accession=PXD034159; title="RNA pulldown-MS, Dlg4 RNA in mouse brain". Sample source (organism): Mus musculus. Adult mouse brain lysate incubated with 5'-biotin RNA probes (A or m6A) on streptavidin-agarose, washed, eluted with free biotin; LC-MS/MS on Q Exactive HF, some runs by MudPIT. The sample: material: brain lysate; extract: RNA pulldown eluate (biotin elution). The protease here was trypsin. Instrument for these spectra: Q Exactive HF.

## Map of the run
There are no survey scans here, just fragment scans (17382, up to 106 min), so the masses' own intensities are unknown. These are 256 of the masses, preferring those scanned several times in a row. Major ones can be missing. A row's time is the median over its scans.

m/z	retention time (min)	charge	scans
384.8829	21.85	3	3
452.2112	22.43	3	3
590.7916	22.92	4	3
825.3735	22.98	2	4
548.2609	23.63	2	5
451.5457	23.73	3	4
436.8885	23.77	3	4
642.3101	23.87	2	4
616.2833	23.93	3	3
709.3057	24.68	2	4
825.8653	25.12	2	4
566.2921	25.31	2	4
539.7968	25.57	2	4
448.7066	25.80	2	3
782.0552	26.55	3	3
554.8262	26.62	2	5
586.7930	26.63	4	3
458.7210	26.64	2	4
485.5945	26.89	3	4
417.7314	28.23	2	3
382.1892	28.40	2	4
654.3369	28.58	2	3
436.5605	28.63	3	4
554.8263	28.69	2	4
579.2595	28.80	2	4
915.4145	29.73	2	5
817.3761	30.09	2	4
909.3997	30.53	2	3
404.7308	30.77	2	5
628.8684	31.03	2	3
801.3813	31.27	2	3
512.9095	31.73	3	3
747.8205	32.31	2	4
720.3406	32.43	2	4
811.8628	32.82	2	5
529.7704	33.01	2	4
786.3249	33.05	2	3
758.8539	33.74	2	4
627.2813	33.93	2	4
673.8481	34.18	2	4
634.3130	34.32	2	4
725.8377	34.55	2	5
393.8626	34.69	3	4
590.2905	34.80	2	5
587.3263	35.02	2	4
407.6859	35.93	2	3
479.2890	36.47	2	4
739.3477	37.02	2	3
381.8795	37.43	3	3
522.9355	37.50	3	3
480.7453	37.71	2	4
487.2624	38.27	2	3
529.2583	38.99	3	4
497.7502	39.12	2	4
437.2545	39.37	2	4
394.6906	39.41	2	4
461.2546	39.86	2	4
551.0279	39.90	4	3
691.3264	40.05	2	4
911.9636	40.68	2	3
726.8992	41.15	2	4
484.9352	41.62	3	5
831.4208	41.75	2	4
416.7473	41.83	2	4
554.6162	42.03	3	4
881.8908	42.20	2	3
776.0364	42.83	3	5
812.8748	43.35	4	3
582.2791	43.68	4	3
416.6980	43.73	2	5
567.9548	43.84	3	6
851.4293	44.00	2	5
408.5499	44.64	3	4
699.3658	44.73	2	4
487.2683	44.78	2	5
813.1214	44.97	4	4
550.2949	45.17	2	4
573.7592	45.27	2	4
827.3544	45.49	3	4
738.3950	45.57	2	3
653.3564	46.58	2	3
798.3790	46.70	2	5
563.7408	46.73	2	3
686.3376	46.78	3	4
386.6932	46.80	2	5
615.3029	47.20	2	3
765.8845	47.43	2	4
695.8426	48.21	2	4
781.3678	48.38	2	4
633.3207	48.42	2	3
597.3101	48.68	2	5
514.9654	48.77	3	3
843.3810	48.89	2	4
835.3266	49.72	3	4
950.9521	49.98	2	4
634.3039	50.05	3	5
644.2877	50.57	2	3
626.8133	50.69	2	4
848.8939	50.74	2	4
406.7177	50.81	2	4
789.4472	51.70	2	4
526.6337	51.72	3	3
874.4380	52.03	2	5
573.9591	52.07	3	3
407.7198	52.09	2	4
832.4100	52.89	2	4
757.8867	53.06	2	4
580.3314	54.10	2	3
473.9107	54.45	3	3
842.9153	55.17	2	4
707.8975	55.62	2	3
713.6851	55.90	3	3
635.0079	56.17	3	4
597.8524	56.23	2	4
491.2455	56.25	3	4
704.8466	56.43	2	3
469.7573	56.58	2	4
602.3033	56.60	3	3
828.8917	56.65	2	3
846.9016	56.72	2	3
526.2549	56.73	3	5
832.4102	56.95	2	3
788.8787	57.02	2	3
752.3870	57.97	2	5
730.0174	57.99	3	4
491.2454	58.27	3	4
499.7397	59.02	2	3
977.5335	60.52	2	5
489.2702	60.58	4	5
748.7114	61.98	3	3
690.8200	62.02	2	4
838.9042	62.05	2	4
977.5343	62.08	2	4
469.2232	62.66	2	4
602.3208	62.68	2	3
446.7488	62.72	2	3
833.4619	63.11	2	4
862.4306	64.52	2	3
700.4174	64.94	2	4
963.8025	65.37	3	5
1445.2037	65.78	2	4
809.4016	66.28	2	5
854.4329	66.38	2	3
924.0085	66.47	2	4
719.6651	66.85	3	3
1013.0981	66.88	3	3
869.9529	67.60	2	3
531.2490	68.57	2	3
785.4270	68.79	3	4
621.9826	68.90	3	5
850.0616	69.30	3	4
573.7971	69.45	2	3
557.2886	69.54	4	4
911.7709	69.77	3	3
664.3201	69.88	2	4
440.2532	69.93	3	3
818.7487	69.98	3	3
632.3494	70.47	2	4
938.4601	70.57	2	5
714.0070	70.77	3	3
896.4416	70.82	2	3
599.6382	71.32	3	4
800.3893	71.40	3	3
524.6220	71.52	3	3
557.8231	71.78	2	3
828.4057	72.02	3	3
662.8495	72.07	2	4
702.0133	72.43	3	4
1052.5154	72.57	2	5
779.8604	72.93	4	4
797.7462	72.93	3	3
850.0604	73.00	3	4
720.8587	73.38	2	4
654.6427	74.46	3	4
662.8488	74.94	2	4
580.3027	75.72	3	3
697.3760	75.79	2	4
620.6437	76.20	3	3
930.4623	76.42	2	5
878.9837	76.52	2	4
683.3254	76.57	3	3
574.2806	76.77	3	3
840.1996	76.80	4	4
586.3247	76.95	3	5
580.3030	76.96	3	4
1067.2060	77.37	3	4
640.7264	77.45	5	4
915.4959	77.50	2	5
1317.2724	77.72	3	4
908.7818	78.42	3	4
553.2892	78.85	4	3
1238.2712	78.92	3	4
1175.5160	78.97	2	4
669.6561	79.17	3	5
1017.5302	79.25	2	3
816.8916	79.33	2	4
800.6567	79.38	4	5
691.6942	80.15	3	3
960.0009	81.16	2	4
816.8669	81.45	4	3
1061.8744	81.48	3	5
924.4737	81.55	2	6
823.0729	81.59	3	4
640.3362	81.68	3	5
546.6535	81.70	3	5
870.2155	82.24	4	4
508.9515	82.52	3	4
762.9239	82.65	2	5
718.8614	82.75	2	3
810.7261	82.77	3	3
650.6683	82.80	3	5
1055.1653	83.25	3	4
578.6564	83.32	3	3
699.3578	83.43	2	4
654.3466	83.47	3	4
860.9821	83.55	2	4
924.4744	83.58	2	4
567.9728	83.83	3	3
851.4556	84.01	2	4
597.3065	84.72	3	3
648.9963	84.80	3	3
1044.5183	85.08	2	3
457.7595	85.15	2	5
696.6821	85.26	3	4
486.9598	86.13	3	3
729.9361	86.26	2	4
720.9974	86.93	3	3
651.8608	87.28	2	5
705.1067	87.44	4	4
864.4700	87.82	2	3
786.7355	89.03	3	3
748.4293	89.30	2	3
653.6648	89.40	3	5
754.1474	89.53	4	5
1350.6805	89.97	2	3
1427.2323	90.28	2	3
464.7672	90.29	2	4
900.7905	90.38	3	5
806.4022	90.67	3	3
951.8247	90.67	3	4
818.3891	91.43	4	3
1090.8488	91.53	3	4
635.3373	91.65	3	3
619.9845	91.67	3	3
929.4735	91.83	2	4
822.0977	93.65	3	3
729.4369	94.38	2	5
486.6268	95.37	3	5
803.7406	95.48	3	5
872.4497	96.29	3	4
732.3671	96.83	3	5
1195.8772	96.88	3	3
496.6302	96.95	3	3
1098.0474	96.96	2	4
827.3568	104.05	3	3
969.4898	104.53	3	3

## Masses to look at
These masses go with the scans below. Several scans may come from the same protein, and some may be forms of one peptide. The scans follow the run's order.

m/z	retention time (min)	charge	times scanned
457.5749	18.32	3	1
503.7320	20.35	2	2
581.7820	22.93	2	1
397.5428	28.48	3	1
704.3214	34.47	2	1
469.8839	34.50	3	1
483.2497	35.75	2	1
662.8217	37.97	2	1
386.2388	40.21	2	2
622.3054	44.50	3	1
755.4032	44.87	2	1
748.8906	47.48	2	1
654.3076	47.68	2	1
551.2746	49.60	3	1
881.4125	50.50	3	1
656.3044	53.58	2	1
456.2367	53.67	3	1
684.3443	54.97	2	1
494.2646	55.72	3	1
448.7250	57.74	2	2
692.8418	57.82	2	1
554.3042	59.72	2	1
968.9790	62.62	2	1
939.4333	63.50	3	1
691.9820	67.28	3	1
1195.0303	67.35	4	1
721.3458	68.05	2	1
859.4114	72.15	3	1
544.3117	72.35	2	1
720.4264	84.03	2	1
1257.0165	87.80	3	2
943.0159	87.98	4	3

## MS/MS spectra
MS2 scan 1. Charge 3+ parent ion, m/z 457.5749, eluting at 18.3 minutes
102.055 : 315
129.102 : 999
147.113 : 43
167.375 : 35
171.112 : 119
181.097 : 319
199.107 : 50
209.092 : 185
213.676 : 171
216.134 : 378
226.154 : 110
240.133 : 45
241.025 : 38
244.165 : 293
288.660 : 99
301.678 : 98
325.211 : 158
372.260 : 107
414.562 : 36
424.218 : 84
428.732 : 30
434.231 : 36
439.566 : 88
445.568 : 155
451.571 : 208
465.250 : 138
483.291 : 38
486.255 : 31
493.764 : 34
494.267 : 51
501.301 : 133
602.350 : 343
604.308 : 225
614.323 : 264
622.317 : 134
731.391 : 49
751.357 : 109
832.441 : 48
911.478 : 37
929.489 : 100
Call: EPSKPTETEKPK (secure, 99%)
Source protein: Neurofilament heavy polypeptide (Nefh, P19246)
Marked peaks:
- 147.113: y1
- 244.165: y2
- 372.260: y3
- 501.301: y4
- 602.350: y5
- 301.678: y5^2
- 731.391: y6
- 832.441: y7
- 929.489: y8
- 465.250: y8^2
- 414.562: y11^3
- 129.102: y1-H2O
- 226.154: y2-H2O
- 483.291: y4-H2O
- 911.478: y8-H2O
- 209.092: b2-H2O
- 424.218: b4-H2O
- 622.317: b6-H2O
- 751.357: b7-H2O
- 102.055: a1
- 199.107: a2
- 451.571: precursor-H2O^3
- 216.134: int. SK

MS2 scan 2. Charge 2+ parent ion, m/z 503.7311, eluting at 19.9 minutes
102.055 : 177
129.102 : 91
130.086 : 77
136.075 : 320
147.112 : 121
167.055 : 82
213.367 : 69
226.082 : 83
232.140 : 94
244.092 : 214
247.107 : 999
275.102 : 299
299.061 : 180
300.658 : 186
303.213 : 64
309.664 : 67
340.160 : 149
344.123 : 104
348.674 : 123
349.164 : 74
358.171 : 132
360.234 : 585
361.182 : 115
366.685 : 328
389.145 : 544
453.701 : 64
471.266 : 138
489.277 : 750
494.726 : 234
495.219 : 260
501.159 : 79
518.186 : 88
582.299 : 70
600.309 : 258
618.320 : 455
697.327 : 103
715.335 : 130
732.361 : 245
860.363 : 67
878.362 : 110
Call: (-17.03)-QYNEEGRK (secure, 99%)
Source protein: Heterogeneous nuclear ribonucleoprotein U-like protein 1 (Hnrnpul1, Q8VDM6)
Marked peaks:
- 147.112: y1
- 303.213: y2
- 360.234: y3
- 489.277: y4
- 618.320: y5
- 309.664: y5^2
- 732.361: y6
- 366.685: y6^2
- 275.102: b2
- 389.145: b3
- 518.186: b4
- 129.102: y1-H2O
- 130.086: y1-NH3
- 471.266: y4-H2O
- 600.309: y5-H2O
- 300.658: y5-H2O^2
- 715.335: y6-NH3
- 358.171: y6-NH3^2
- 501.159: b4-NH3
- 247.107: a2
- 494.726: precursor-H2O^2
- 495.219: precursor-NH3^2
- 226.082: int. NE-H2O
- 244.092: int. NE
- 102.055: Imm-E
- 136.075: Imm-Y

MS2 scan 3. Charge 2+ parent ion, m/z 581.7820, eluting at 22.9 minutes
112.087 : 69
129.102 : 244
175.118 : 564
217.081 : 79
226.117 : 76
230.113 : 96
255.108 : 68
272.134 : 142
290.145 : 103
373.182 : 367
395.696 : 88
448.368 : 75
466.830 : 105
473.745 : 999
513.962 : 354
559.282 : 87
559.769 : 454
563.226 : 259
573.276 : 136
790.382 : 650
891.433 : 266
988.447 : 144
Call: TDRPQFQN(+0.98)R (favoured, 65%); or TDRPQFQ(+0.98)NR (outside chance, 20%); or TDRPQ(+0.98)FQNR (outside chance, 10%)
The doubt is over which residue is modified.
Source protein: Heterogeneous nuclear ribonucleoprotein U-like protein 1 (Hnrnpul1, Q8VDM6)
Marked peaks (best match):
- 175.118: y1
- 290.145: y2
- 790.382: y6
- 395.696: y6^2
- 473.745: y7^2
- 217.081: b2
- 373.182: b3
- 988.447: b8
- 272.134: y2-H2O
- 226.117: int. PQ
- 112.087: Imm-R-NH3

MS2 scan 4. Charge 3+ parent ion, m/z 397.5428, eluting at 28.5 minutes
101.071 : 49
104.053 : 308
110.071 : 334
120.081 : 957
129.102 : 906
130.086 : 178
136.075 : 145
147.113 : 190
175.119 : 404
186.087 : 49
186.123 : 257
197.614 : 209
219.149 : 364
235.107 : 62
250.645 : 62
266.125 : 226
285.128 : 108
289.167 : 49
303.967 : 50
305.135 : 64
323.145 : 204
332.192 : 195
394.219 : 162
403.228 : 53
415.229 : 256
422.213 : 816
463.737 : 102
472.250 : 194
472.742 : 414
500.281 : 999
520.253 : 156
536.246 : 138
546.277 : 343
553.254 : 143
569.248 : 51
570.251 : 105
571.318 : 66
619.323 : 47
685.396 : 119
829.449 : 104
Call: VEEVPHPLDR (uncertain, 60%)
Source protein: Protein mono-ADP-ribosyltransferase PARP3 (Parp3, Q3ULW8), if the peptide is right
Marked peaks:
- 175.119: y1
- 403.228: y3
- 500.281: y4
- 250.645: y4^2
- 546.277: y9^2
- 110.071: Imm-H

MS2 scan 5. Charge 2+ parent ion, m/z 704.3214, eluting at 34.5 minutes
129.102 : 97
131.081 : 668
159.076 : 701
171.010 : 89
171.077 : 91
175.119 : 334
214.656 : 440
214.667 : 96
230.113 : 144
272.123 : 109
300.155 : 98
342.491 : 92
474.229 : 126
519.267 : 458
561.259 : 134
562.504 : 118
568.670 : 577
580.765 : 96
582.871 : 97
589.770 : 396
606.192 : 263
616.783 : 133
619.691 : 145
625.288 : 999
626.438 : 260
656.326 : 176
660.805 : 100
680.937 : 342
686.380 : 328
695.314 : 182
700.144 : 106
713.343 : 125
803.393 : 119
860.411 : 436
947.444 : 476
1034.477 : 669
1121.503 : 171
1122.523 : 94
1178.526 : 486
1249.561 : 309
Call: SAAGSSSGFHSWAR (secure, 99%)
Source protein: Neurofilament heavy polypeptide (Nefh, P19246)
Marked peaks:
- 175.119: y1
- 519.267: y4
- 656.326: y5
- 803.393: y6
- 860.411: y7
- 947.444: y8
- 474.229: y8^2
- 1034.477: y9
- 1121.503: y10
- 561.259: y10^2
- 1178.526: y11
- 589.770: y11^2
- 1249.561: y12
- 625.288: y12^2
- 660.805: y13^2
- 159.076: b2
- 230.113: b3
- 580.765: y11-H2O^2
- 131.081: a2
- 695.314: precursor-H2O^2

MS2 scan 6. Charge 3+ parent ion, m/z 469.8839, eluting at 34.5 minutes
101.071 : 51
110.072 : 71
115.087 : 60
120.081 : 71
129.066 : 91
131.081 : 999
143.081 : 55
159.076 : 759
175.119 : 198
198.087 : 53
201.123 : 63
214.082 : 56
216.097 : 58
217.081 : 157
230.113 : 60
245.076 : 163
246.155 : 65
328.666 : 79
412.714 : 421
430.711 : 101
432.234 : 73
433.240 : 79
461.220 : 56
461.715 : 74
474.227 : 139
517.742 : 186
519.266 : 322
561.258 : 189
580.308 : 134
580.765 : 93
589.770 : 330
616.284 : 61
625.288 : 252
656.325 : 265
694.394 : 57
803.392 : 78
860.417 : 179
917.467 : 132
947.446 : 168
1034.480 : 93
The same neutral mass as scan 5, in a different charge state and at about the same time. Shared peaks include scan 5's y6, y7, y8, y8^2, y9, y10^2, y11^2 and y12^2.
Call: SAAGSSSGFHSWAR (secure, 99%)
Source protein: Neurofilament heavy polypeptide (Nefh, P19246)
Marked peaks:
- 175.119: y1
- 246.155: y2
- 432.234: y3
- 519.266: y4
- 656.325: y5
- 328.666: y5^2
- 803.392: y6
- 860.417: y7
- 430.711: y7^2
- 947.446: y8
- 474.227: y8^2
- 1034.480: y9
- 517.742: y9^2
- 561.258: y10^2
- 589.770: y11^2
- 625.288: y12^2
- 159.076: b2
- 230.113: b3
- 580.765: y11-H2O^2
- 616.284: y12-H2O^2
- 131.081: a2
- 101.071: int. AG-CO
- 115.087: int. AA-CO
- 129.066: int. AG
- 143.081: int. AA
- 198.087: int. AGS-H2O
- 216.097: int. AGS
- 110.072: Imm-H
- 120.081: Imm-F

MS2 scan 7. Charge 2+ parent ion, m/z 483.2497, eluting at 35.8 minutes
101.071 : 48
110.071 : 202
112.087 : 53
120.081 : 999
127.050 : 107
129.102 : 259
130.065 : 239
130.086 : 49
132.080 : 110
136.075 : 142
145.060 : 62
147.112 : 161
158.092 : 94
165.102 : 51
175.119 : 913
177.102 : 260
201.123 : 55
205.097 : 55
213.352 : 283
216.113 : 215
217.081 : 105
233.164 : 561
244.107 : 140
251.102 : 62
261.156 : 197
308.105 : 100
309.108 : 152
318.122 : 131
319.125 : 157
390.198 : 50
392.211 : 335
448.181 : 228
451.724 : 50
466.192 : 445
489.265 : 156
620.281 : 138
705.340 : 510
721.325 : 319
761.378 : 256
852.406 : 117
Call: LFSEVENK (secure, 99%)
Source protein: Insulin-degrading enzyme (Ide, Q9JHR7)
Marked peaks:
- 147.112: y1
- 390.198: y3
- 489.265: y4
- 852.406: y7
- 261.156: b2
- 705.340: b6
- 129.102: y1-H2O
- 130.086: y1-NH3
- 233.164: a2
- 120.081: Imm-F

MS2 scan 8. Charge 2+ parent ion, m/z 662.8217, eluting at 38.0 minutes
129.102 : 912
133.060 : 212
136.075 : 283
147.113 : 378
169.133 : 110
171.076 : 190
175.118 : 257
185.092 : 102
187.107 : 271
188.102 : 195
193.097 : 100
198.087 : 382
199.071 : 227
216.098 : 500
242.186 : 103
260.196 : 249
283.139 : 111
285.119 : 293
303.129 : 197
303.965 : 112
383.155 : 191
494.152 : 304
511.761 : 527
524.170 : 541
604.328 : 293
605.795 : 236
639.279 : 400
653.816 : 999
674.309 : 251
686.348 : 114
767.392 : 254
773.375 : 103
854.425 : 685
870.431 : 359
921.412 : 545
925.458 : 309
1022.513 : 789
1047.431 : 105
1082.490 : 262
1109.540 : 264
Call: QSSPASYTNELK (secure, 99%)
Source protein: LIM domain and actin-binding protein 1 (Lima1, Q9ERG0)
Marked peaks:
- 147.113: y1
- 260.196: y2
- 604.328: y5
- 767.392: y6
- 854.425: y7
- 925.458: y8
- 1022.513: y9
- 511.761: y9^2
- 1109.540: y10
- 216.098: b2
- 303.129: b3
- 129.102: y1-H2O
- 242.186: y2-H2O
- 198.087: b2-H2O
- 199.071: b2-NH3
- 285.119: b3-H2O
- 383.155: b4-NH3
- 1047.431: b10-H2O
- 188.102: a2
- 653.816: precursor-H2O^2
- 185.092: int. SP
- 136.075: Imm-Y

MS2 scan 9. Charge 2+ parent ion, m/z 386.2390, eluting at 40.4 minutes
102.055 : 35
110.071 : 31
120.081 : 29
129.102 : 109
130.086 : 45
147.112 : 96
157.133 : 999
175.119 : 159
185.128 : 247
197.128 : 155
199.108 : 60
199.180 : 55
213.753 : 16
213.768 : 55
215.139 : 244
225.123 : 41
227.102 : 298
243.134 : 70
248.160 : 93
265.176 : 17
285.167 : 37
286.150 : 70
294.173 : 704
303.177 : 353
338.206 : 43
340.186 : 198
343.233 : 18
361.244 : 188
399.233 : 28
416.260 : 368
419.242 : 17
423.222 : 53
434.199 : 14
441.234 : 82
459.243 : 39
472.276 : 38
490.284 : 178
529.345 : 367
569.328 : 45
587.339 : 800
Call: ELLIAGR (secure, 99%)
Source protein: Solute carrier family 5 member 4A (Slc5a4a, Q9ET37)
Marked peaks:
- 175.119: y1
- 303.177: y3
- 416.260: y4
- 529.345: y5
- 265.176: y5^2
- 243.134: b2
- 285.167: y3-H2O
- 286.150: y3-NH3
- 399.233: y4-NH3
- 225.123: b2-H2O
- 338.206: b3-H2O
- 102.055: a1
- 215.139: a2

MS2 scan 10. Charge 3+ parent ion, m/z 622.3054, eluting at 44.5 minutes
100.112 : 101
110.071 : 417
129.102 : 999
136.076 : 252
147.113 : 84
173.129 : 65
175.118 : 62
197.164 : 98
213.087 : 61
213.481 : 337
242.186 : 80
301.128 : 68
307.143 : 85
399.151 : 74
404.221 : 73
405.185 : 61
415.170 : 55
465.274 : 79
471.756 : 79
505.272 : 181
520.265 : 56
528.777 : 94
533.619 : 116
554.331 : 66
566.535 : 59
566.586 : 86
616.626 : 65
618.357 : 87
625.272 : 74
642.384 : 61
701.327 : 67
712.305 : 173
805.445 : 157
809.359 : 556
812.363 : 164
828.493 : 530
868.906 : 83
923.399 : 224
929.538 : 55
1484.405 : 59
Call: KLTALDYHNPSGFNC(+57.02)K (secure, 99%)
Source protein: RNA transcription, translation and transport factor protein (RTRAF, Q9CQE8)
Marked peaks:
- 147.113: y1
- 307.143: y2
- 625.272: y5
- 712.305: y6
- 809.359: y7
- 405.185: y7^2
- 923.399: y8
- 812.363: y14^2
- 868.906: y15^2
- 242.186: b2
- 642.384: b6
- 805.445: b7
- 471.756: b8^2
- 528.777: b9^2
- 129.102: y1-H2O
- 520.265: b9-NH3^2
- 616.626: precursor-NH3^3
- 301.128: int. YH
- 415.170: int. YHN
- 110.071: Imm-H
- 136.076: Imm-Y
Looks chimeric with: EGETPLLTASAR [z=2] - y1 175.118, y5 505.272, y6 618.357, y8 828.493, y9 929.538

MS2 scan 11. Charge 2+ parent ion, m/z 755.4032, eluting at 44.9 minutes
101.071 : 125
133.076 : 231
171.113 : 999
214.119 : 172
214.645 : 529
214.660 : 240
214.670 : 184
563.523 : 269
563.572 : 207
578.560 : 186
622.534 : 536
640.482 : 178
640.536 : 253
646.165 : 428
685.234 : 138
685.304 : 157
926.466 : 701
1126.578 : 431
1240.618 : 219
Call: VAVNSLSQLEAHNK (probable, 90%)
Source protein: Zinc finger protein 385A (Znf385a, Q8VD12)
Marked peaks:
- 926.466: y8
- 1126.578: y10
- 1240.618: y11
- 171.113: b2
- 101.071: Imm-Q

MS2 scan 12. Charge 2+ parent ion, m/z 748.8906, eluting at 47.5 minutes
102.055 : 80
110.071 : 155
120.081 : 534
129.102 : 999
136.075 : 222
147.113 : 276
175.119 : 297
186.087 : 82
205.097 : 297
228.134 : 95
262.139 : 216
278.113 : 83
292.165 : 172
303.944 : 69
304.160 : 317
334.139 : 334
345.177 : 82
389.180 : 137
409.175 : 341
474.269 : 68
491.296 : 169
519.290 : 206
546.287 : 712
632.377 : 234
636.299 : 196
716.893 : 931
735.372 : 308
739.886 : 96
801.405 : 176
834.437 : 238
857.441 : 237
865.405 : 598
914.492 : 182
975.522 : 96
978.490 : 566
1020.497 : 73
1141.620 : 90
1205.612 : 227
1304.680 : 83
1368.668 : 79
Call: KYNILGTNAIM(+15.99)DK (secure, 99%)
Source protein: Heterogeneous nuclear ribonucleoprotein U-like protein 1 (Hnrnpul1, Q8VDM6)
Marked peaks:
- 147.113: y1
- 262.139: y2
- 409.175: y3
- 865.405: y8
- 978.490: y9
- 546.287: y10^2
- 1205.612: y11
- 1368.668: y12
- 292.165: b2
- 519.290: b4
- 632.377: b5
- 975.522: b9
- 129.102: y1-H2O
- 345.177: y3-CH4SO
- 801.405: y8-CH4SO
- 914.492: y9-CH4SO
- 1141.620: y11-CH4SO
- 1304.680: y12-CH4SO
- 389.180: b3-NH3
- 491.296: a4
- 716.893: precursor-CH4SO^2
- 739.886: precursor-H2O^2
- 186.087: int. NA
- 228.134: int. NI
- 278.113: int. YN
- 136.075: Imm-Y

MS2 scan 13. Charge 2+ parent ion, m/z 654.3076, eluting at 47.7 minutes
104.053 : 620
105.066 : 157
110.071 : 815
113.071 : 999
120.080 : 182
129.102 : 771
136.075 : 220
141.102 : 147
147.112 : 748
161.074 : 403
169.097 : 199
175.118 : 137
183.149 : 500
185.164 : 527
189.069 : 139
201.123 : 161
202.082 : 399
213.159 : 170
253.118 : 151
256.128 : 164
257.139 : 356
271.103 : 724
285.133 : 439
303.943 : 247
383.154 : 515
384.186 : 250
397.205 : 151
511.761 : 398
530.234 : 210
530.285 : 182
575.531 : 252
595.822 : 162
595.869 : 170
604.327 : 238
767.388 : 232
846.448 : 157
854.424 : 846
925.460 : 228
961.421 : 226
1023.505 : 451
Against scan 8, this peptide measures about 17.03 Da lighter. Recurring here: that scan's y1, y5, y6, y7, y8 and y9^2.
Call: (-17.03)-QSSPASYTNELK (secure, 99%)
Source protein: LIM domain and actin-binding protein 1 (Lima1, Q9ERG0)
Marked peaks:
- 147.112: y1
- 604.327: y5
- 767.388: y6
- 854.424: y7
- 925.460: y8
- 511.761: y9^2
- 383.154: b4
- 129.102: y1-H2O
- 256.128: int. SPA
- 136.075: Imm-Y

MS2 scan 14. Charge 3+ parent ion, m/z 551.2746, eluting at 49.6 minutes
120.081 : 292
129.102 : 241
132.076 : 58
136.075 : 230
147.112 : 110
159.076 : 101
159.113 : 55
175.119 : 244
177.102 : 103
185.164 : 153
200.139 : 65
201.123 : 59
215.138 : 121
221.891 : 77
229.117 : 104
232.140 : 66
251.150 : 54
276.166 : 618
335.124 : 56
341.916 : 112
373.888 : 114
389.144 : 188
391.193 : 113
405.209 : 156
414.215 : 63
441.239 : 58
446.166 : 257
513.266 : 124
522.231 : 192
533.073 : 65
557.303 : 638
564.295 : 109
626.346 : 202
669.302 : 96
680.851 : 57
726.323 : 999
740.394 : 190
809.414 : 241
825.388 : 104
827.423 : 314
Call: KPEGTINSVGFMDTR (secure, 99%)
Source protein: Signal-induced proliferation-associated 1-like protein 1 (Sipa1l1, Q8C0T5)
Marked peaks:
- 175.119: y1
- 276.166: y2
- 391.193: y3
- 522.231: y4
- 669.302: y5
- 726.323: y6
- 825.388: y7
- 513.266: b5
- 626.346: b6
- 740.394: b7
- 827.423: b8
- 414.215: b8^2
- 809.414: b8-H2O
- 405.209: b8-H2O^2
- 159.076: int. GT
- 215.138: int. TI
- 120.081: Imm-F

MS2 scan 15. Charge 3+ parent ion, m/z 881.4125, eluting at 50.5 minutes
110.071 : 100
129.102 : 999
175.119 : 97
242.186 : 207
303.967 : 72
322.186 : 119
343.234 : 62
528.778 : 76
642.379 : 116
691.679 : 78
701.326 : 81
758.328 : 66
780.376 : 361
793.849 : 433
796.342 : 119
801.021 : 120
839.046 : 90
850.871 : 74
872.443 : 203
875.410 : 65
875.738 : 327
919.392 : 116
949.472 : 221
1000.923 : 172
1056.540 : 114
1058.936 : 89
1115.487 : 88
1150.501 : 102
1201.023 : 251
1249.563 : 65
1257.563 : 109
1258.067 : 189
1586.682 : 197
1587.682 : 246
Relative to scan 10, this peptide measures about 777.32 Da heavier. Recurring here: scan 10's b2, b6 and b9^2. Moved by the same mass, divided by the ion's charge: scan 10's y7 to 1586.682 (y13 here), y7^2 to 793.849 (y13^2 here), y14^2 to 1201.023 (y20^2 here), y15^2 to 1257.563 (y21^2 here).
Call: KLTALDYHNPSGFNC(+57.02)KDETEFR (probable, 90%)
Source protein: RNA transcription, translation and transport factor protein (RTRAF, Q9CQE8)
Marked peaks:
- 175.119: y1
- 322.186: y2
- 796.342: y6
- 1586.682: y13
- 793.849: y13^2
- 850.871: y14^2
- 919.392: y15^2
- 1000.923: y16^2
- 1150.501: y19^2
- 1201.023: y20^2
- 801.021: y20^3
- 1257.563: y21^2
- 242.186: b2
- 343.234: b3
- 642.379: b6
- 1056.540: b9
- 528.778: b9^2
- 875.410: precursor-H2O^3
- 875.738: precursor-NH3^3
- 110.071: Imm-H
- 1258.067: y21^2 M+1
- 1587.682: y13 M+1

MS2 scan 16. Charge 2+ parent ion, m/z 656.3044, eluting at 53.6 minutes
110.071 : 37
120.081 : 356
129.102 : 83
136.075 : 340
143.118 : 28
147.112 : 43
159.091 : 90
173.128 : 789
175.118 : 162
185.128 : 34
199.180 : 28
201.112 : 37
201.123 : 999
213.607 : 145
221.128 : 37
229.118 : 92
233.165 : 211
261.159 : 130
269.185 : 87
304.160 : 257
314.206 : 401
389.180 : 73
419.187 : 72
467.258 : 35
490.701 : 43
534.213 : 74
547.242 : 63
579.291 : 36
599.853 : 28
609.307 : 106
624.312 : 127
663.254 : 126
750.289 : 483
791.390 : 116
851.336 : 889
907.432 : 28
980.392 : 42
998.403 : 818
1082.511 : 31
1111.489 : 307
Call: SLLFTSEDDER (secure, 99%)
Source protein: Carbonic anhydrase 7 (Ca7, Q9ERQ8)
Marked peaks:
- 175.118: y1
- 304.160: y2
- 419.187: y3
- 534.213: y4
- 663.254: y5
- 750.289: y6
- 851.336: y7
- 998.403: y8
- 1111.489: y9
- 201.123: b2
- 314.206: b3
- 980.392: y8-H2O
- 490.701: y8-H2O^2
- 547.242: y9-H2O^2
- 173.128: a2
- 233.165: int. LF-CO
- 261.159: int. LF
- 120.081: Imm-F

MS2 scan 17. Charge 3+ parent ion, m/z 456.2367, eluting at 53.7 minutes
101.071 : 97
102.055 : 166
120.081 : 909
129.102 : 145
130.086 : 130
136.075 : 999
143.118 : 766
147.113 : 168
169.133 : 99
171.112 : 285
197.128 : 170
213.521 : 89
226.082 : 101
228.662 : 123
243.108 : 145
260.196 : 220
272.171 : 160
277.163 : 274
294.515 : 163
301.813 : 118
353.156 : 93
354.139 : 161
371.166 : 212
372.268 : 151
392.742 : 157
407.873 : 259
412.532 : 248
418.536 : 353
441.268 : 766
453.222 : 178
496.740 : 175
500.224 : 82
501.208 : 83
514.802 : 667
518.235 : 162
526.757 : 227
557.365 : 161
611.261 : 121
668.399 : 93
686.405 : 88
Call: QNQFYETPVIK (secure, 99%)
Source protein: Heterogeneous nuclear ribonucleoprotein U-like protein 1 (Hnrnpul1, Q8VDM6)
Marked peaks:
- 147.113: y1
- 260.196: y2
- 228.662: y4^2
- 557.365: y5
- 686.405: y6
- 243.108: b2
- 371.166: b3
- 518.235: b4
- 129.102: y1-H2O
- 130.086: y1-NH3
- 668.399: y6-H2O
- 226.082: b2-NH3
- 353.156: b3-H2O
- 354.139: b3-NH3
- 500.224: b4-H2O
- 501.208: b4-NH3
- 101.071: a1
- 169.133: int. PV-CO
- 197.128: int. PV
- 102.055: Imm-E
- 120.081: Imm-F
- 136.075: Imm-Y

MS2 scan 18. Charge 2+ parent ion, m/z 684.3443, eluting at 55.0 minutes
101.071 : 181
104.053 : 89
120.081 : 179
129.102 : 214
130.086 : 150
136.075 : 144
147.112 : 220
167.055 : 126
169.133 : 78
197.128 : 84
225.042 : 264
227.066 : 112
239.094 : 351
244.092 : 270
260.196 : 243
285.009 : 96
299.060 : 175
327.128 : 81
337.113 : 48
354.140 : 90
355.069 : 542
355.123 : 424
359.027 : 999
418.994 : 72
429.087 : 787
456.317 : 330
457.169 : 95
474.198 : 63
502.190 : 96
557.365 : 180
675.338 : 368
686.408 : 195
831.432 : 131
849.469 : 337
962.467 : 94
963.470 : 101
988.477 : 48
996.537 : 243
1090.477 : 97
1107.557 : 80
Compared with scan 17, this peptide measures about 0.99 Da heavier. The peaks in common include that scan's y1, y2, y5 and y6. Moved by the same mass: that scan's b2 to 244.092.
Call: QN(+0.98)QFYETPVIK (secure, 98%)
Source protein: Heterogeneous nuclear ribonucleoprotein U-like protein 1 (Hnrnpul1, Q8VDM6)
Marked peaks:
- 147.112: y1
- 260.196: y2
- 456.317: y4
- 557.365: y5
- 686.408: y6
- 849.469: y7
- 996.537: y8
- 244.092: b2
- 129.102: y1-H2O
- 130.086: y1-NH3
- 227.066: b2-NH3
- 354.140: b3-H2O
- 355.123: b3-NH3
- 502.190: b4-NH3
- 1090.477: b9-H2O
- 101.071: a1
- 675.338: precursor-H2O^2
- 169.133: int. PV-CO
- 197.128: int. PV
- 120.081: Imm-F
- 136.075: Imm-Y

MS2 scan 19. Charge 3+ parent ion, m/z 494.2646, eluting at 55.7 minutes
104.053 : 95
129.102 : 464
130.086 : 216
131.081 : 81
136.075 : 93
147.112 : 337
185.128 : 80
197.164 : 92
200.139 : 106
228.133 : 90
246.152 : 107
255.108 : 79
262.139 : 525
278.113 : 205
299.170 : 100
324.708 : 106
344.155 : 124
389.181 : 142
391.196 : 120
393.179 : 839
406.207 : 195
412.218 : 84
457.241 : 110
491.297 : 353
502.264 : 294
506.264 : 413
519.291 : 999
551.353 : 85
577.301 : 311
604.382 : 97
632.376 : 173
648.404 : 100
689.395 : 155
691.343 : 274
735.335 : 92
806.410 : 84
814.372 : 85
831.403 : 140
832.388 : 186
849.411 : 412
Compared with scan 12, the neutral mass is about 15.99 Da lighter. Shared peaks include that scan's b4, b5, y1 and y2. Moved by the same mass: that scan's y3 to 393.179, y8 to 849.411.
Call: KYNILGTNAIMDK (secure, 99%)
Source protein: Heterogeneous nuclear ribonucleoprotein U-like protein 1 (Hnrnpul1, Q8VDM6)
Marked peaks:
- 147.112: y1
- 262.139: y2
- 393.179: y3
- 506.264: y4
- 577.301: y5
- 691.343: y6
- 849.411: y8
- 406.207: b3
- 519.291: b4
- 632.376: b5
- 689.395: b6
- 129.102: y1-H2O
- 130.086: y1-NH3
- 831.403: y8-H2O
- 832.388: y8-NH3
- 389.181: b3-NH3
- 502.264: b4-NH3
- 491.297: a4
- 604.382: a5
- 185.128: int. AI
- 200.139: int. NI-CO
- 228.133: int. NI
- 278.113: int. YN
- 299.170: int. NAI
- 344.155: int. GTNA
- 391.196: int. YNI
- 104.053: Imm-M
- 136.075: Imm-Y

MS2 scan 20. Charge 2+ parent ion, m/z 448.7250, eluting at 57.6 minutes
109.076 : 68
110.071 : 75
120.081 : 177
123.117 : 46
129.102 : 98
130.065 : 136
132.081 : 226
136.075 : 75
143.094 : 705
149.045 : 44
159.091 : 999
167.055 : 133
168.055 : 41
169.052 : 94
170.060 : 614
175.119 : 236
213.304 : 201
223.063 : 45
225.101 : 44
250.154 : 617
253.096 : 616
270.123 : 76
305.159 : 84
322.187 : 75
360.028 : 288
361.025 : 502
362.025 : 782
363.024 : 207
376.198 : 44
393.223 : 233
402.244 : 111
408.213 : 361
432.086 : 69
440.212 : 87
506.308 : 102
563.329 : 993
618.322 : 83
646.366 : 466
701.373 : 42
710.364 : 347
Call: WM(+15.99)GIAFR (secure, 99%)
Source protein: Heterogeneous nuclear ribonucleoprotein U-like protein 1 (Hnrnpul1, Q8VDM6)
Marked peaks:
- 175.119: y1
- 322.187: y2
- 393.223: y3
- 506.308: y4
- 563.329: y5
- 710.364: y6
- 305.159: y2-NH3
- 376.198: y3-NH3
- 646.366: y6-CH4SO
- 270.123: b2-CH4SO
- 440.212: precursor-NH3^2
- 120.081: Imm-F
- 159.091: Imm-W

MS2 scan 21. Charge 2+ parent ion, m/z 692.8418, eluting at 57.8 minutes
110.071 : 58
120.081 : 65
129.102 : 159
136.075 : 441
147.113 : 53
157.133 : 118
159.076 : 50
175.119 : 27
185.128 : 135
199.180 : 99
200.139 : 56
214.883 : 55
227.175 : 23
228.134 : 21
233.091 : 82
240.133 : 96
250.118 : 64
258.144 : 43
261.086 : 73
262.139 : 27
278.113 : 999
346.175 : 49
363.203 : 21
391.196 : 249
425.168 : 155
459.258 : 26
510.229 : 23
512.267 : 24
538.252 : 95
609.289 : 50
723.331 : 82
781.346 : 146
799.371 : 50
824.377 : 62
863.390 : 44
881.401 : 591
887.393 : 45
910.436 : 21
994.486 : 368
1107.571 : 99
Call: YNILGTNAIM(+31.99)DK (probable, 90%)
Source protein: Heterogeneous nuclear ribonucleoprotein U-like protein 1 (Hnrnpul1, Q8VDM6)
Marked peaks:
- 147.113: y1
- 262.139: y2
- 425.168: y3
- 538.252: y4
- 609.289: y5
- 723.331: y6
- 824.377: y7
- 881.401: y8
- 994.486: y9
- 1107.571: y10
- 278.113: b2
- 391.196: b3
- 129.102: y1-H2O
- 863.390: y8-H2O
- 261.086: b2-NH3
- 250.118: a2
- 363.203: a3
- 157.133: int. AI-CO
- 159.076: int. GT
- 185.128: int. AI
- 199.180: int. IL-CO
- 200.139: int. NI-CO
- 227.175: int. IL
- 228.134: int. NI
- 136.075: Imm-Y

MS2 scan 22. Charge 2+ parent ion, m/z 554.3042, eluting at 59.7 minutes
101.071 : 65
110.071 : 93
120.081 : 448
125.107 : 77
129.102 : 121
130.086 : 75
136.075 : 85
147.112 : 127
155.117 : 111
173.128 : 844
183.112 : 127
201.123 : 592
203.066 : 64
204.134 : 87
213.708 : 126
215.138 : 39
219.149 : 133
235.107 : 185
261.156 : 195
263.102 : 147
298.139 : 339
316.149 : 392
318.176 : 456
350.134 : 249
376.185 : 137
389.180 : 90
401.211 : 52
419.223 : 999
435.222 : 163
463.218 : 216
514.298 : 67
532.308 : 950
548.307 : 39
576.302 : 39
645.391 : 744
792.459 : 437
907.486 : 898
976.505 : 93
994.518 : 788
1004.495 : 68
Call: LSDFLITGGGK (secure, 99%)
Source protein: Signal-induced proliferation-associated 1-like protein 1 (Sipa1l1, Q8C0T5)
Marked peaks:
- 147.112: y1
- 204.134: y2
- 261.156: y3
- 318.176: y4
- 419.223: y5
- 532.308: y6
- 645.391: y7
- 792.459: y8
- 907.486: y9
- 994.518: y10
- 201.123: b2
- 316.149: b3
- 463.218: b4
- 576.302: b5
- 129.102: y1-H2O
- 130.086: y1-NH3
- 401.211: y5-H2O
- 514.298: y6-H2O
- 976.505: y10-H2O
- 183.112: b2-H2O
- 298.139: b3-H2O
- 173.128: a2
- 435.222: a4
- 548.307: a5
- 203.066: int. SD
- 215.138: int. IT
- 235.107: int. DF-CO
- 263.102: int. DF
- 350.134: int. SDF
- 376.185: int. DFL
- 120.081: Imm-F

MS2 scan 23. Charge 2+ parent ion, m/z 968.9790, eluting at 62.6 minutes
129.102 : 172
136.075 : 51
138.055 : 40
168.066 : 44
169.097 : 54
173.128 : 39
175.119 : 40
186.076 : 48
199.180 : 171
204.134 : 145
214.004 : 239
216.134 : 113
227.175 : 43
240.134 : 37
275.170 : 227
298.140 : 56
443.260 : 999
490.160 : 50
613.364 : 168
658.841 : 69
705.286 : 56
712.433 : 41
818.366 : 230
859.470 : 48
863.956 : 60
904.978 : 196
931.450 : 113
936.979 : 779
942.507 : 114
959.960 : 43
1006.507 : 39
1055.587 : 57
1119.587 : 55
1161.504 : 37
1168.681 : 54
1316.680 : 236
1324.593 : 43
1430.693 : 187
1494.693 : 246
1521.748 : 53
Call: SKAEC(+57.02)EILM(+15.99)M(+15.99)VGLPAAGK (secure, 99%)
Source protein: Heterogeneous nuclear ribonucleoprotein U-like protein 1 (Hnrnpul1, Q8VDM6)
Marked peaks:
- 204.134: y2
- 275.170: y3
- 443.260: y5
- 613.364: y7
- 712.433: y8
- 859.470: y9
- 1006.507: y10
- 1119.587: y11
- 1521.748: y14
- 216.134: b2
- 705.286: b6
- 818.366: b7
- 931.450: b8
- 1324.593: b11
- 1494.693: b13
- 129.102: y1-H2O
- 942.507: y10-CH4SO
- 1055.587: y11-CH4SO
- 1168.681: y12-CH4SO
- 1430.693: b13-CH4SO
- 936.979: precursor-CH4SO^2
- 169.097: int. PA
- 199.180: int. IL-CO
- 227.175: int. IL
- 240.134: int. PAA
- 490.160: int. AEC(+57.02)E

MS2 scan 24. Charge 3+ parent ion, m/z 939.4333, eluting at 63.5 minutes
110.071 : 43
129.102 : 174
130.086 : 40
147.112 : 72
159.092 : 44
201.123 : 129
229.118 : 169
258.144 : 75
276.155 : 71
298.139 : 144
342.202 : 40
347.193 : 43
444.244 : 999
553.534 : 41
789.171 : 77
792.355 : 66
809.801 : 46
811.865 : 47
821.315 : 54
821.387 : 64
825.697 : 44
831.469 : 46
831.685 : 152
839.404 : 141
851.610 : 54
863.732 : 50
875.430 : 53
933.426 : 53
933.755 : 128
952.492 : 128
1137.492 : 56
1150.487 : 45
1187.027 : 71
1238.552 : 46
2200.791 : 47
Call: DLLTHC(+57.02)VIQDDLDKDC(+57.02)SNMVPAEK (probable, 90%)
Source protein: Acyl-coenzyme A thioesterase 11 (Acot11, Q8VHQ9)
Marked peaks:
- 147.112: y1
- 276.155: y2
- 347.193: y3
- 444.244: y4
- 875.430: y8
- 1150.487: y10
- 825.697: y21^3
- 229.118: b2
- 342.202: b3
- 839.404: b7
- 952.492: b8
- 1137.492: b19^2
- 1187.027: b20^2
- 129.102: y1-H2O
- 130.086: y1-NH3
- 258.144: y2-H2O
- 201.123: a2
- 933.426: precursor-H2O^3
- 933.755: precursor-NH3^3
- 298.139: int. PAE
- 110.071: Imm-H

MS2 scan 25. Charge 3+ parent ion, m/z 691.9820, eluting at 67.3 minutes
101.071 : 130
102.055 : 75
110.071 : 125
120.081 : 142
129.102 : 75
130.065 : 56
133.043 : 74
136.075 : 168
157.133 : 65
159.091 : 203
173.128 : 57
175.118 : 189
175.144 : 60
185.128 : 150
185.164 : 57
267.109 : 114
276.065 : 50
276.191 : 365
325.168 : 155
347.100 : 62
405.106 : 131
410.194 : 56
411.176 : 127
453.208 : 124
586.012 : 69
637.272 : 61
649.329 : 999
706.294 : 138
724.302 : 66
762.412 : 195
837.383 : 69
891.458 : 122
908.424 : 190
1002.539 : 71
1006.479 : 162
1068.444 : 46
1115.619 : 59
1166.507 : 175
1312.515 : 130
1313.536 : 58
Call: HSWPESLAC(+57.02)DELPVYDR (secure, 99%)
Source protein: Secreted frizzled-related protein 3 (Frzb, P97401) (or a close relative)
Marked peaks:
- 175.118: y1
- 453.208: y3
- 649.329: y5
- 325.168: y5^2
- 762.412: y6
- 891.458: y7
- 1006.479: y8
- 1166.507: y9
- 411.176: b3
- 637.272: b5
- 724.302: b6
- 837.383: b7
- 908.424: b8
- 1068.444: b9
- 1312.515: b11
- 706.294: b6-H2O
- 410.194: b7-H2O^2
- 157.133: int. LA-CO
- 185.128: int. LA
- 276.065: int. C(+57.02)D
- 347.100: int. AC(+57.02)D
- 405.106: int. C(+57.02)DE
- 102.055: Imm-E
- 110.071: Imm-H
- 133.043: Imm-C(cam)
- 136.075: Imm-Y
- 159.091: Imm-W

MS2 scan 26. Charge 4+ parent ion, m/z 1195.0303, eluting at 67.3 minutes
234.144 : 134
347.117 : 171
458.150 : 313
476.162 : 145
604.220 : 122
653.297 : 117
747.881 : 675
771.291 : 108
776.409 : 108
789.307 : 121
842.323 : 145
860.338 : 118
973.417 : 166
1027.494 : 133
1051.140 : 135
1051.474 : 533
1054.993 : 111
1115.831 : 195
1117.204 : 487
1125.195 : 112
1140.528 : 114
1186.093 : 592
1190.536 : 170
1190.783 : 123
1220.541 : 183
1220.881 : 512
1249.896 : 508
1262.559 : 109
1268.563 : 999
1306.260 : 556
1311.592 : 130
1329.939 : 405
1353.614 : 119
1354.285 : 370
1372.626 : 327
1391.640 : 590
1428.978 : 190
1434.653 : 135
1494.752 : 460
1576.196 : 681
Call: no confident match

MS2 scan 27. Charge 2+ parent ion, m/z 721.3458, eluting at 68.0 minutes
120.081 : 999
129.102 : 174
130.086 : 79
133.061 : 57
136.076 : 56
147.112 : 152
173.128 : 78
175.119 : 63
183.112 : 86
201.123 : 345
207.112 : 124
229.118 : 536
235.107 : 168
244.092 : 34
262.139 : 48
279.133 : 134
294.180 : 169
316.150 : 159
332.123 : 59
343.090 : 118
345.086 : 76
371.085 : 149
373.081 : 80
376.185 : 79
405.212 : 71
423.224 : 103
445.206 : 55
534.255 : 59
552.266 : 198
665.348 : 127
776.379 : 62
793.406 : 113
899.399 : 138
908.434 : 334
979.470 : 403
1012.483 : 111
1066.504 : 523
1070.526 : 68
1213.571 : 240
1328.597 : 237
Call: IDFSADQIEEFK (secure, 99%)
Source protein: Myosin light chain 4 (Myl4, P09541)
Marked peaks:
- 147.112: y1
- 294.180: y2
- 423.224: y3
- 552.266: y4
- 665.348: y5
- 793.406: y6
- 908.434: y7
- 979.470: y8
- 1066.504: y9
- 1213.571: y10
- 1328.597: y11
- 229.118: b2
- 376.185: b3
- 534.255: b5
- 129.102: y1-H2O
- 130.086: y1-NH3
- 405.212: y3-H2O
- 776.379: y6-NH3
- 445.206: b4-H2O
- 201.123: a2
- 207.112: int. FS-CO
- 235.107: int. FS
- 244.092: int. DQ
- 120.081: Imm-F

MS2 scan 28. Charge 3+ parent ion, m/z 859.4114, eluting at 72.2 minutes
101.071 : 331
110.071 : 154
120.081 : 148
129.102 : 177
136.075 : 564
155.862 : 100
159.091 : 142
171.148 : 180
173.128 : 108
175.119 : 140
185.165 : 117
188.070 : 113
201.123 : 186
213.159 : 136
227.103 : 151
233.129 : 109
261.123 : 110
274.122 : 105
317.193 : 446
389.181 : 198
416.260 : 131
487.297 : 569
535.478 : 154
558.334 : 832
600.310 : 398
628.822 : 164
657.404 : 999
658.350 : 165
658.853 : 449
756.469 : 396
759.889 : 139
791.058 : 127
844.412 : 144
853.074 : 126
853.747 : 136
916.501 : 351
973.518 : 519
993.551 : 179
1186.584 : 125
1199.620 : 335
Call: GAASSTDSLDTLSNGPEGC(+57.02)VVAAVAAR (probable, 90%)
Source protein: Neurofilament heavy polypeptide (Nefh, P19246)
Marked peaks:
- 175.119: y1
- 317.193: y3
- 416.260: y4
- 487.297: y5
- 558.334: y6
- 657.404: y7
- 756.469: y8
- 916.501: y9
- 973.518: y10
- 1199.620: y12
- 600.310: y12^2
- 628.822: y13^2
- 101.071: a2
- 173.128: int. SL-CO
- 201.123: int. SL
- 227.103: int. PE

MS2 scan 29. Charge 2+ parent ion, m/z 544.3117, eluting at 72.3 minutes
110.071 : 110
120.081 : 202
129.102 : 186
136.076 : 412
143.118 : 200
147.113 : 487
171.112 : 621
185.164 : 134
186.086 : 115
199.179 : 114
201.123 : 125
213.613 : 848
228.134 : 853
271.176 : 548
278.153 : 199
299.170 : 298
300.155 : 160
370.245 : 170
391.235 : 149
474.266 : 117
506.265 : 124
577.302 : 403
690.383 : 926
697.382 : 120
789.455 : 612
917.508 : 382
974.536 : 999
Call: VAPETKAIMK (probable, 90%)
Source protein: Carboxypeptidase Z (Cpz, Q8R4V4)
Marked peaks:
- 147.113: y1
- 278.153: y2
- 391.235: y3
- 917.508: y8
- 171.112: b2
- 697.382: b7
- 129.102: y1-H2O
- 143.118: a2

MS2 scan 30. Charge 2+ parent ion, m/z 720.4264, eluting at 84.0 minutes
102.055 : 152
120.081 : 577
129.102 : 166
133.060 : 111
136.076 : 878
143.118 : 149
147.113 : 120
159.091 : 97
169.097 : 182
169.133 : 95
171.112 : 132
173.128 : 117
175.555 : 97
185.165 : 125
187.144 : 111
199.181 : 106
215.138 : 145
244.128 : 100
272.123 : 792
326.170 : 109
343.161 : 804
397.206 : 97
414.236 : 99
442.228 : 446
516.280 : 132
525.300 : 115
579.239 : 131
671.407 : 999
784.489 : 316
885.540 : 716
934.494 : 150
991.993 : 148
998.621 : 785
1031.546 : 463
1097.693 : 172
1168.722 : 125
Call: DGVAVITLPLGGSIK (secure, 99%)
Source protein: DmX-like protein 2 (Dmxl2, Q8BPN8)
Marked peaks:
- 147.113: y1
- 671.407: y7
- 784.489: y8
- 885.540: y9
- 998.621: y10
- 1097.693: y11
- 1168.722: y12
- 272.123: b3
- 343.161: b4
- 442.228: b5
- 129.102: y1-H2O
- 244.128: a3
- 414.236: a5
- 143.118: int. VA-CO
- 171.112: int. VA
- 187.144: int. IT-CO
- 215.138: int. IT
- 525.300: int. PLGGSI

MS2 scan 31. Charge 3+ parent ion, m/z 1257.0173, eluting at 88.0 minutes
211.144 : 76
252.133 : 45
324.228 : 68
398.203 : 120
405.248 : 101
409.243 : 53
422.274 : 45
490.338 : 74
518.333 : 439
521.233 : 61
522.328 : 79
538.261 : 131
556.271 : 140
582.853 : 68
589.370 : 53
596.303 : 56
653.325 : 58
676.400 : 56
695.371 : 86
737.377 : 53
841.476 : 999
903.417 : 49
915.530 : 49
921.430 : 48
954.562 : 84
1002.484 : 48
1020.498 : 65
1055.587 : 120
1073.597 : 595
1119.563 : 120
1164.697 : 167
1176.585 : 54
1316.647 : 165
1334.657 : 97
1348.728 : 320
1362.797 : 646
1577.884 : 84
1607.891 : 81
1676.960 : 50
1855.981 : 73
Call: ASPATQPPPLLPPSTPGPDATVVGSAPTPLLPPSATAAVK (uncertain, 60%)
Source protein: KH domain-containing, RNA-binding, signal transduction-associated protein 1 (Khdrbs1, Q60749), if the peptide is right
Marked peaks:
- 841.476: y9
- 954.562: y10
- 1164.697: y12
- 582.853: y12^2
- 1362.797: y14
- 1577.884: y17
- 1676.960: y18
- 1348.728: y29^2
- 556.271: b6
- 653.325: b7
- 1073.597: b11
- 538.261: b6-H2O
- 1055.587: b11-H2O
- 211.144: int. PL
- 252.133: int. PGP
- 324.228: int. PLL
- 398.203: int. PATQ
- 405.248: int. PPPL
- 409.243: int. PTPL
- 518.333: int. PPPLL
- 522.328: int. PTPLL

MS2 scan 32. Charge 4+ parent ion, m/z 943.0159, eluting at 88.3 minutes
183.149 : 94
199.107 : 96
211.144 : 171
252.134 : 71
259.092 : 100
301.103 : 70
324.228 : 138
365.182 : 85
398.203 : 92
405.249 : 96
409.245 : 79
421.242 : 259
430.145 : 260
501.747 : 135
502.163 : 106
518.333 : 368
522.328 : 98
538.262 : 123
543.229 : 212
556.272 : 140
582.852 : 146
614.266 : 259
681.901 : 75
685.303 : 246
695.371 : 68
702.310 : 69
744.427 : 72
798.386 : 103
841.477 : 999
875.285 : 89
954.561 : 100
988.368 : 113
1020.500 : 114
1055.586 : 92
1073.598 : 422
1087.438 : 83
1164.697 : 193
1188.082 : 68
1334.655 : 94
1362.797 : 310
Call: ASPATQPPPLLPPSTPGPDATVVGSAPTPLLPPSATAAVK (uncertain, 60%)
Source protein: KH domain-containing, RNA-binding, signal transduction-associated protein 1 (Khdrbs1, Q60749), if the peptide is right
Marked peaks:
- 744.427: y8
- 841.477: y9
- 421.242: y9^2
- 954.561: y10
- 1164.697: y12
- 582.852: y12^2
- 1362.797: y14
- 681.901: y14^2
- 556.272: b6
- 1073.598: b11
- 538.262: b6-H2O
- 1055.586: b11-H2O
- 183.149: int. PL-CO
- 199.107: int. TP
- 211.144: int. PL
- 252.134: int. PGP
- 324.228: int. PLL
- 398.203: int. PATQ
- 405.249: int. PPPL
- 409.245: int. PTPL
- 518.333: int. PPPLL
- 522.328: int. PTPLL

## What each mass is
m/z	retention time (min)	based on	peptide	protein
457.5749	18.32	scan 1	EPSKPTETEKPK	Nefh
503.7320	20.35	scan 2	(-17.03)-QYNEEGRK	Hnrnpul1
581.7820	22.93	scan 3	TDRPQFQN(+0.98)R (site uncertain)	Hnrnpul1
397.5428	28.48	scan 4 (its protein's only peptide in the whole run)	VEEVPHPLDR (uncertain)	Parp3, if the peptide is right (rests on one peptide)
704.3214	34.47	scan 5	SAAGSSSGFHSWAR	Nefh
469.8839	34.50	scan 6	SAAGSSSGFHSWAR	Nefh
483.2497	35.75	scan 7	LFSEVENK	Ide
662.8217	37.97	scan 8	QSSPASYTNELK	Lima1
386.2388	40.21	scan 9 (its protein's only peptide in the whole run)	ELLIAGR	Slc5a4a (rests on one peptide)
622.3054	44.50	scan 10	KLTALDYHNPSGFNC(+57.02)K	RTRAF
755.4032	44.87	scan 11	VAVNSLSQLEAHNK	Znf385a
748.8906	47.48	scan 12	KYNILGTNAIM(+15.99)DK	Hnrnpul1
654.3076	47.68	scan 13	(-17.03)-QSSPASYTNELK	Lima1
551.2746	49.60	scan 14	KPEGTINSVGFMDTR	Sipa1l1
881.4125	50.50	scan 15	KLTALDYHNPSGFNC(+57.02)KDETEFR	RTRAF
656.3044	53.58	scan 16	SLLFTSEDDER	Ca7
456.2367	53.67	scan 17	QNQFYETPVIK	Hnrnpul1
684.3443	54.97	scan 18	QN(+0.98)QFYETPVIK	Hnrnpul1
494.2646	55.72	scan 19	KYNILGTNAIMDK	Hnrnpul1
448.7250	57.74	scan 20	WM(+15.99)GIAFR	Hnrnpul1
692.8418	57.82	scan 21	YNILGTNAIM(+31.99)DK	Hnrnpul1
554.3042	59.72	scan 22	LSDFLITGGGK	Sipa1l1
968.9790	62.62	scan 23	SKAEC(+57.02)EILM(+15.99)M(+15.99)VGLPAAGK	Hnrnpul1
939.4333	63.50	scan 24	DLLTHC(+57.02)VIQDDLDKDC(+57.02)SNMVPAEK	Acot11
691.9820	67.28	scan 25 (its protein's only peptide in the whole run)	HSWPESLAC(+57.02)DELPVYDR	Frzb (or a close relative) (rests on one peptide)
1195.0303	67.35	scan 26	unlabelled	-
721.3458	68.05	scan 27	IDFSADQIEEFK	Myl4
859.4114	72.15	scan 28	GAASSTDSLDTLSNGPEGC(+57.02)VVAAVAAR	Nefh
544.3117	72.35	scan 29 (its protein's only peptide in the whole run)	VAPETKAIMK	Cpz (rests on one peptide)
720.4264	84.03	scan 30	DGVAVITLPLGGSIK	Dmxl2
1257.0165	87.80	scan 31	ASPATQPPPLLPPSTPGPDATVVGSAPTPLLPPSATAAVK (uncertain)	Khdrbs1, if the peptide is right
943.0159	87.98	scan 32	ASPATQPPPLLPPSTPGPDATVVGSAPTPLLPPSATAAVK (uncertain)	Khdrbs1, if the peptide is right

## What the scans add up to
- Scans 1, 5, 6 and 28: 3 peptides of Neurofilament heavy polypeptide (Nefh, P19246). These scans cover residues 39-52, 67-93 and 999-1010 of its 1090 residues.
- Scans 2, 3, 12, 17, 18, 19, 20, 21 and 23: 7 peptides of Heterogeneous nuclear ribonucleoprotein U-like protein 1 (Hnrnpul1, Q8VDM6). These scans cover residues 107-117, 164-172, 352-358, 418-435, 450-462 and 594-601 of its 859 residues.
- Scans 10 and 15: 2 peptides of RNA transcription, translation and transport factor protein (RTRAF, Q9CQE8). These scans cover residues 5-26 of its 244 residues.
- Scans 14 and 22: 2 peptides of Signal-induced proliferation-associated 1-like protein 1 (Sipa1l1, Q8C0T5). These scans cover residues 243-253 and 1468-1482 of its 1782 residues.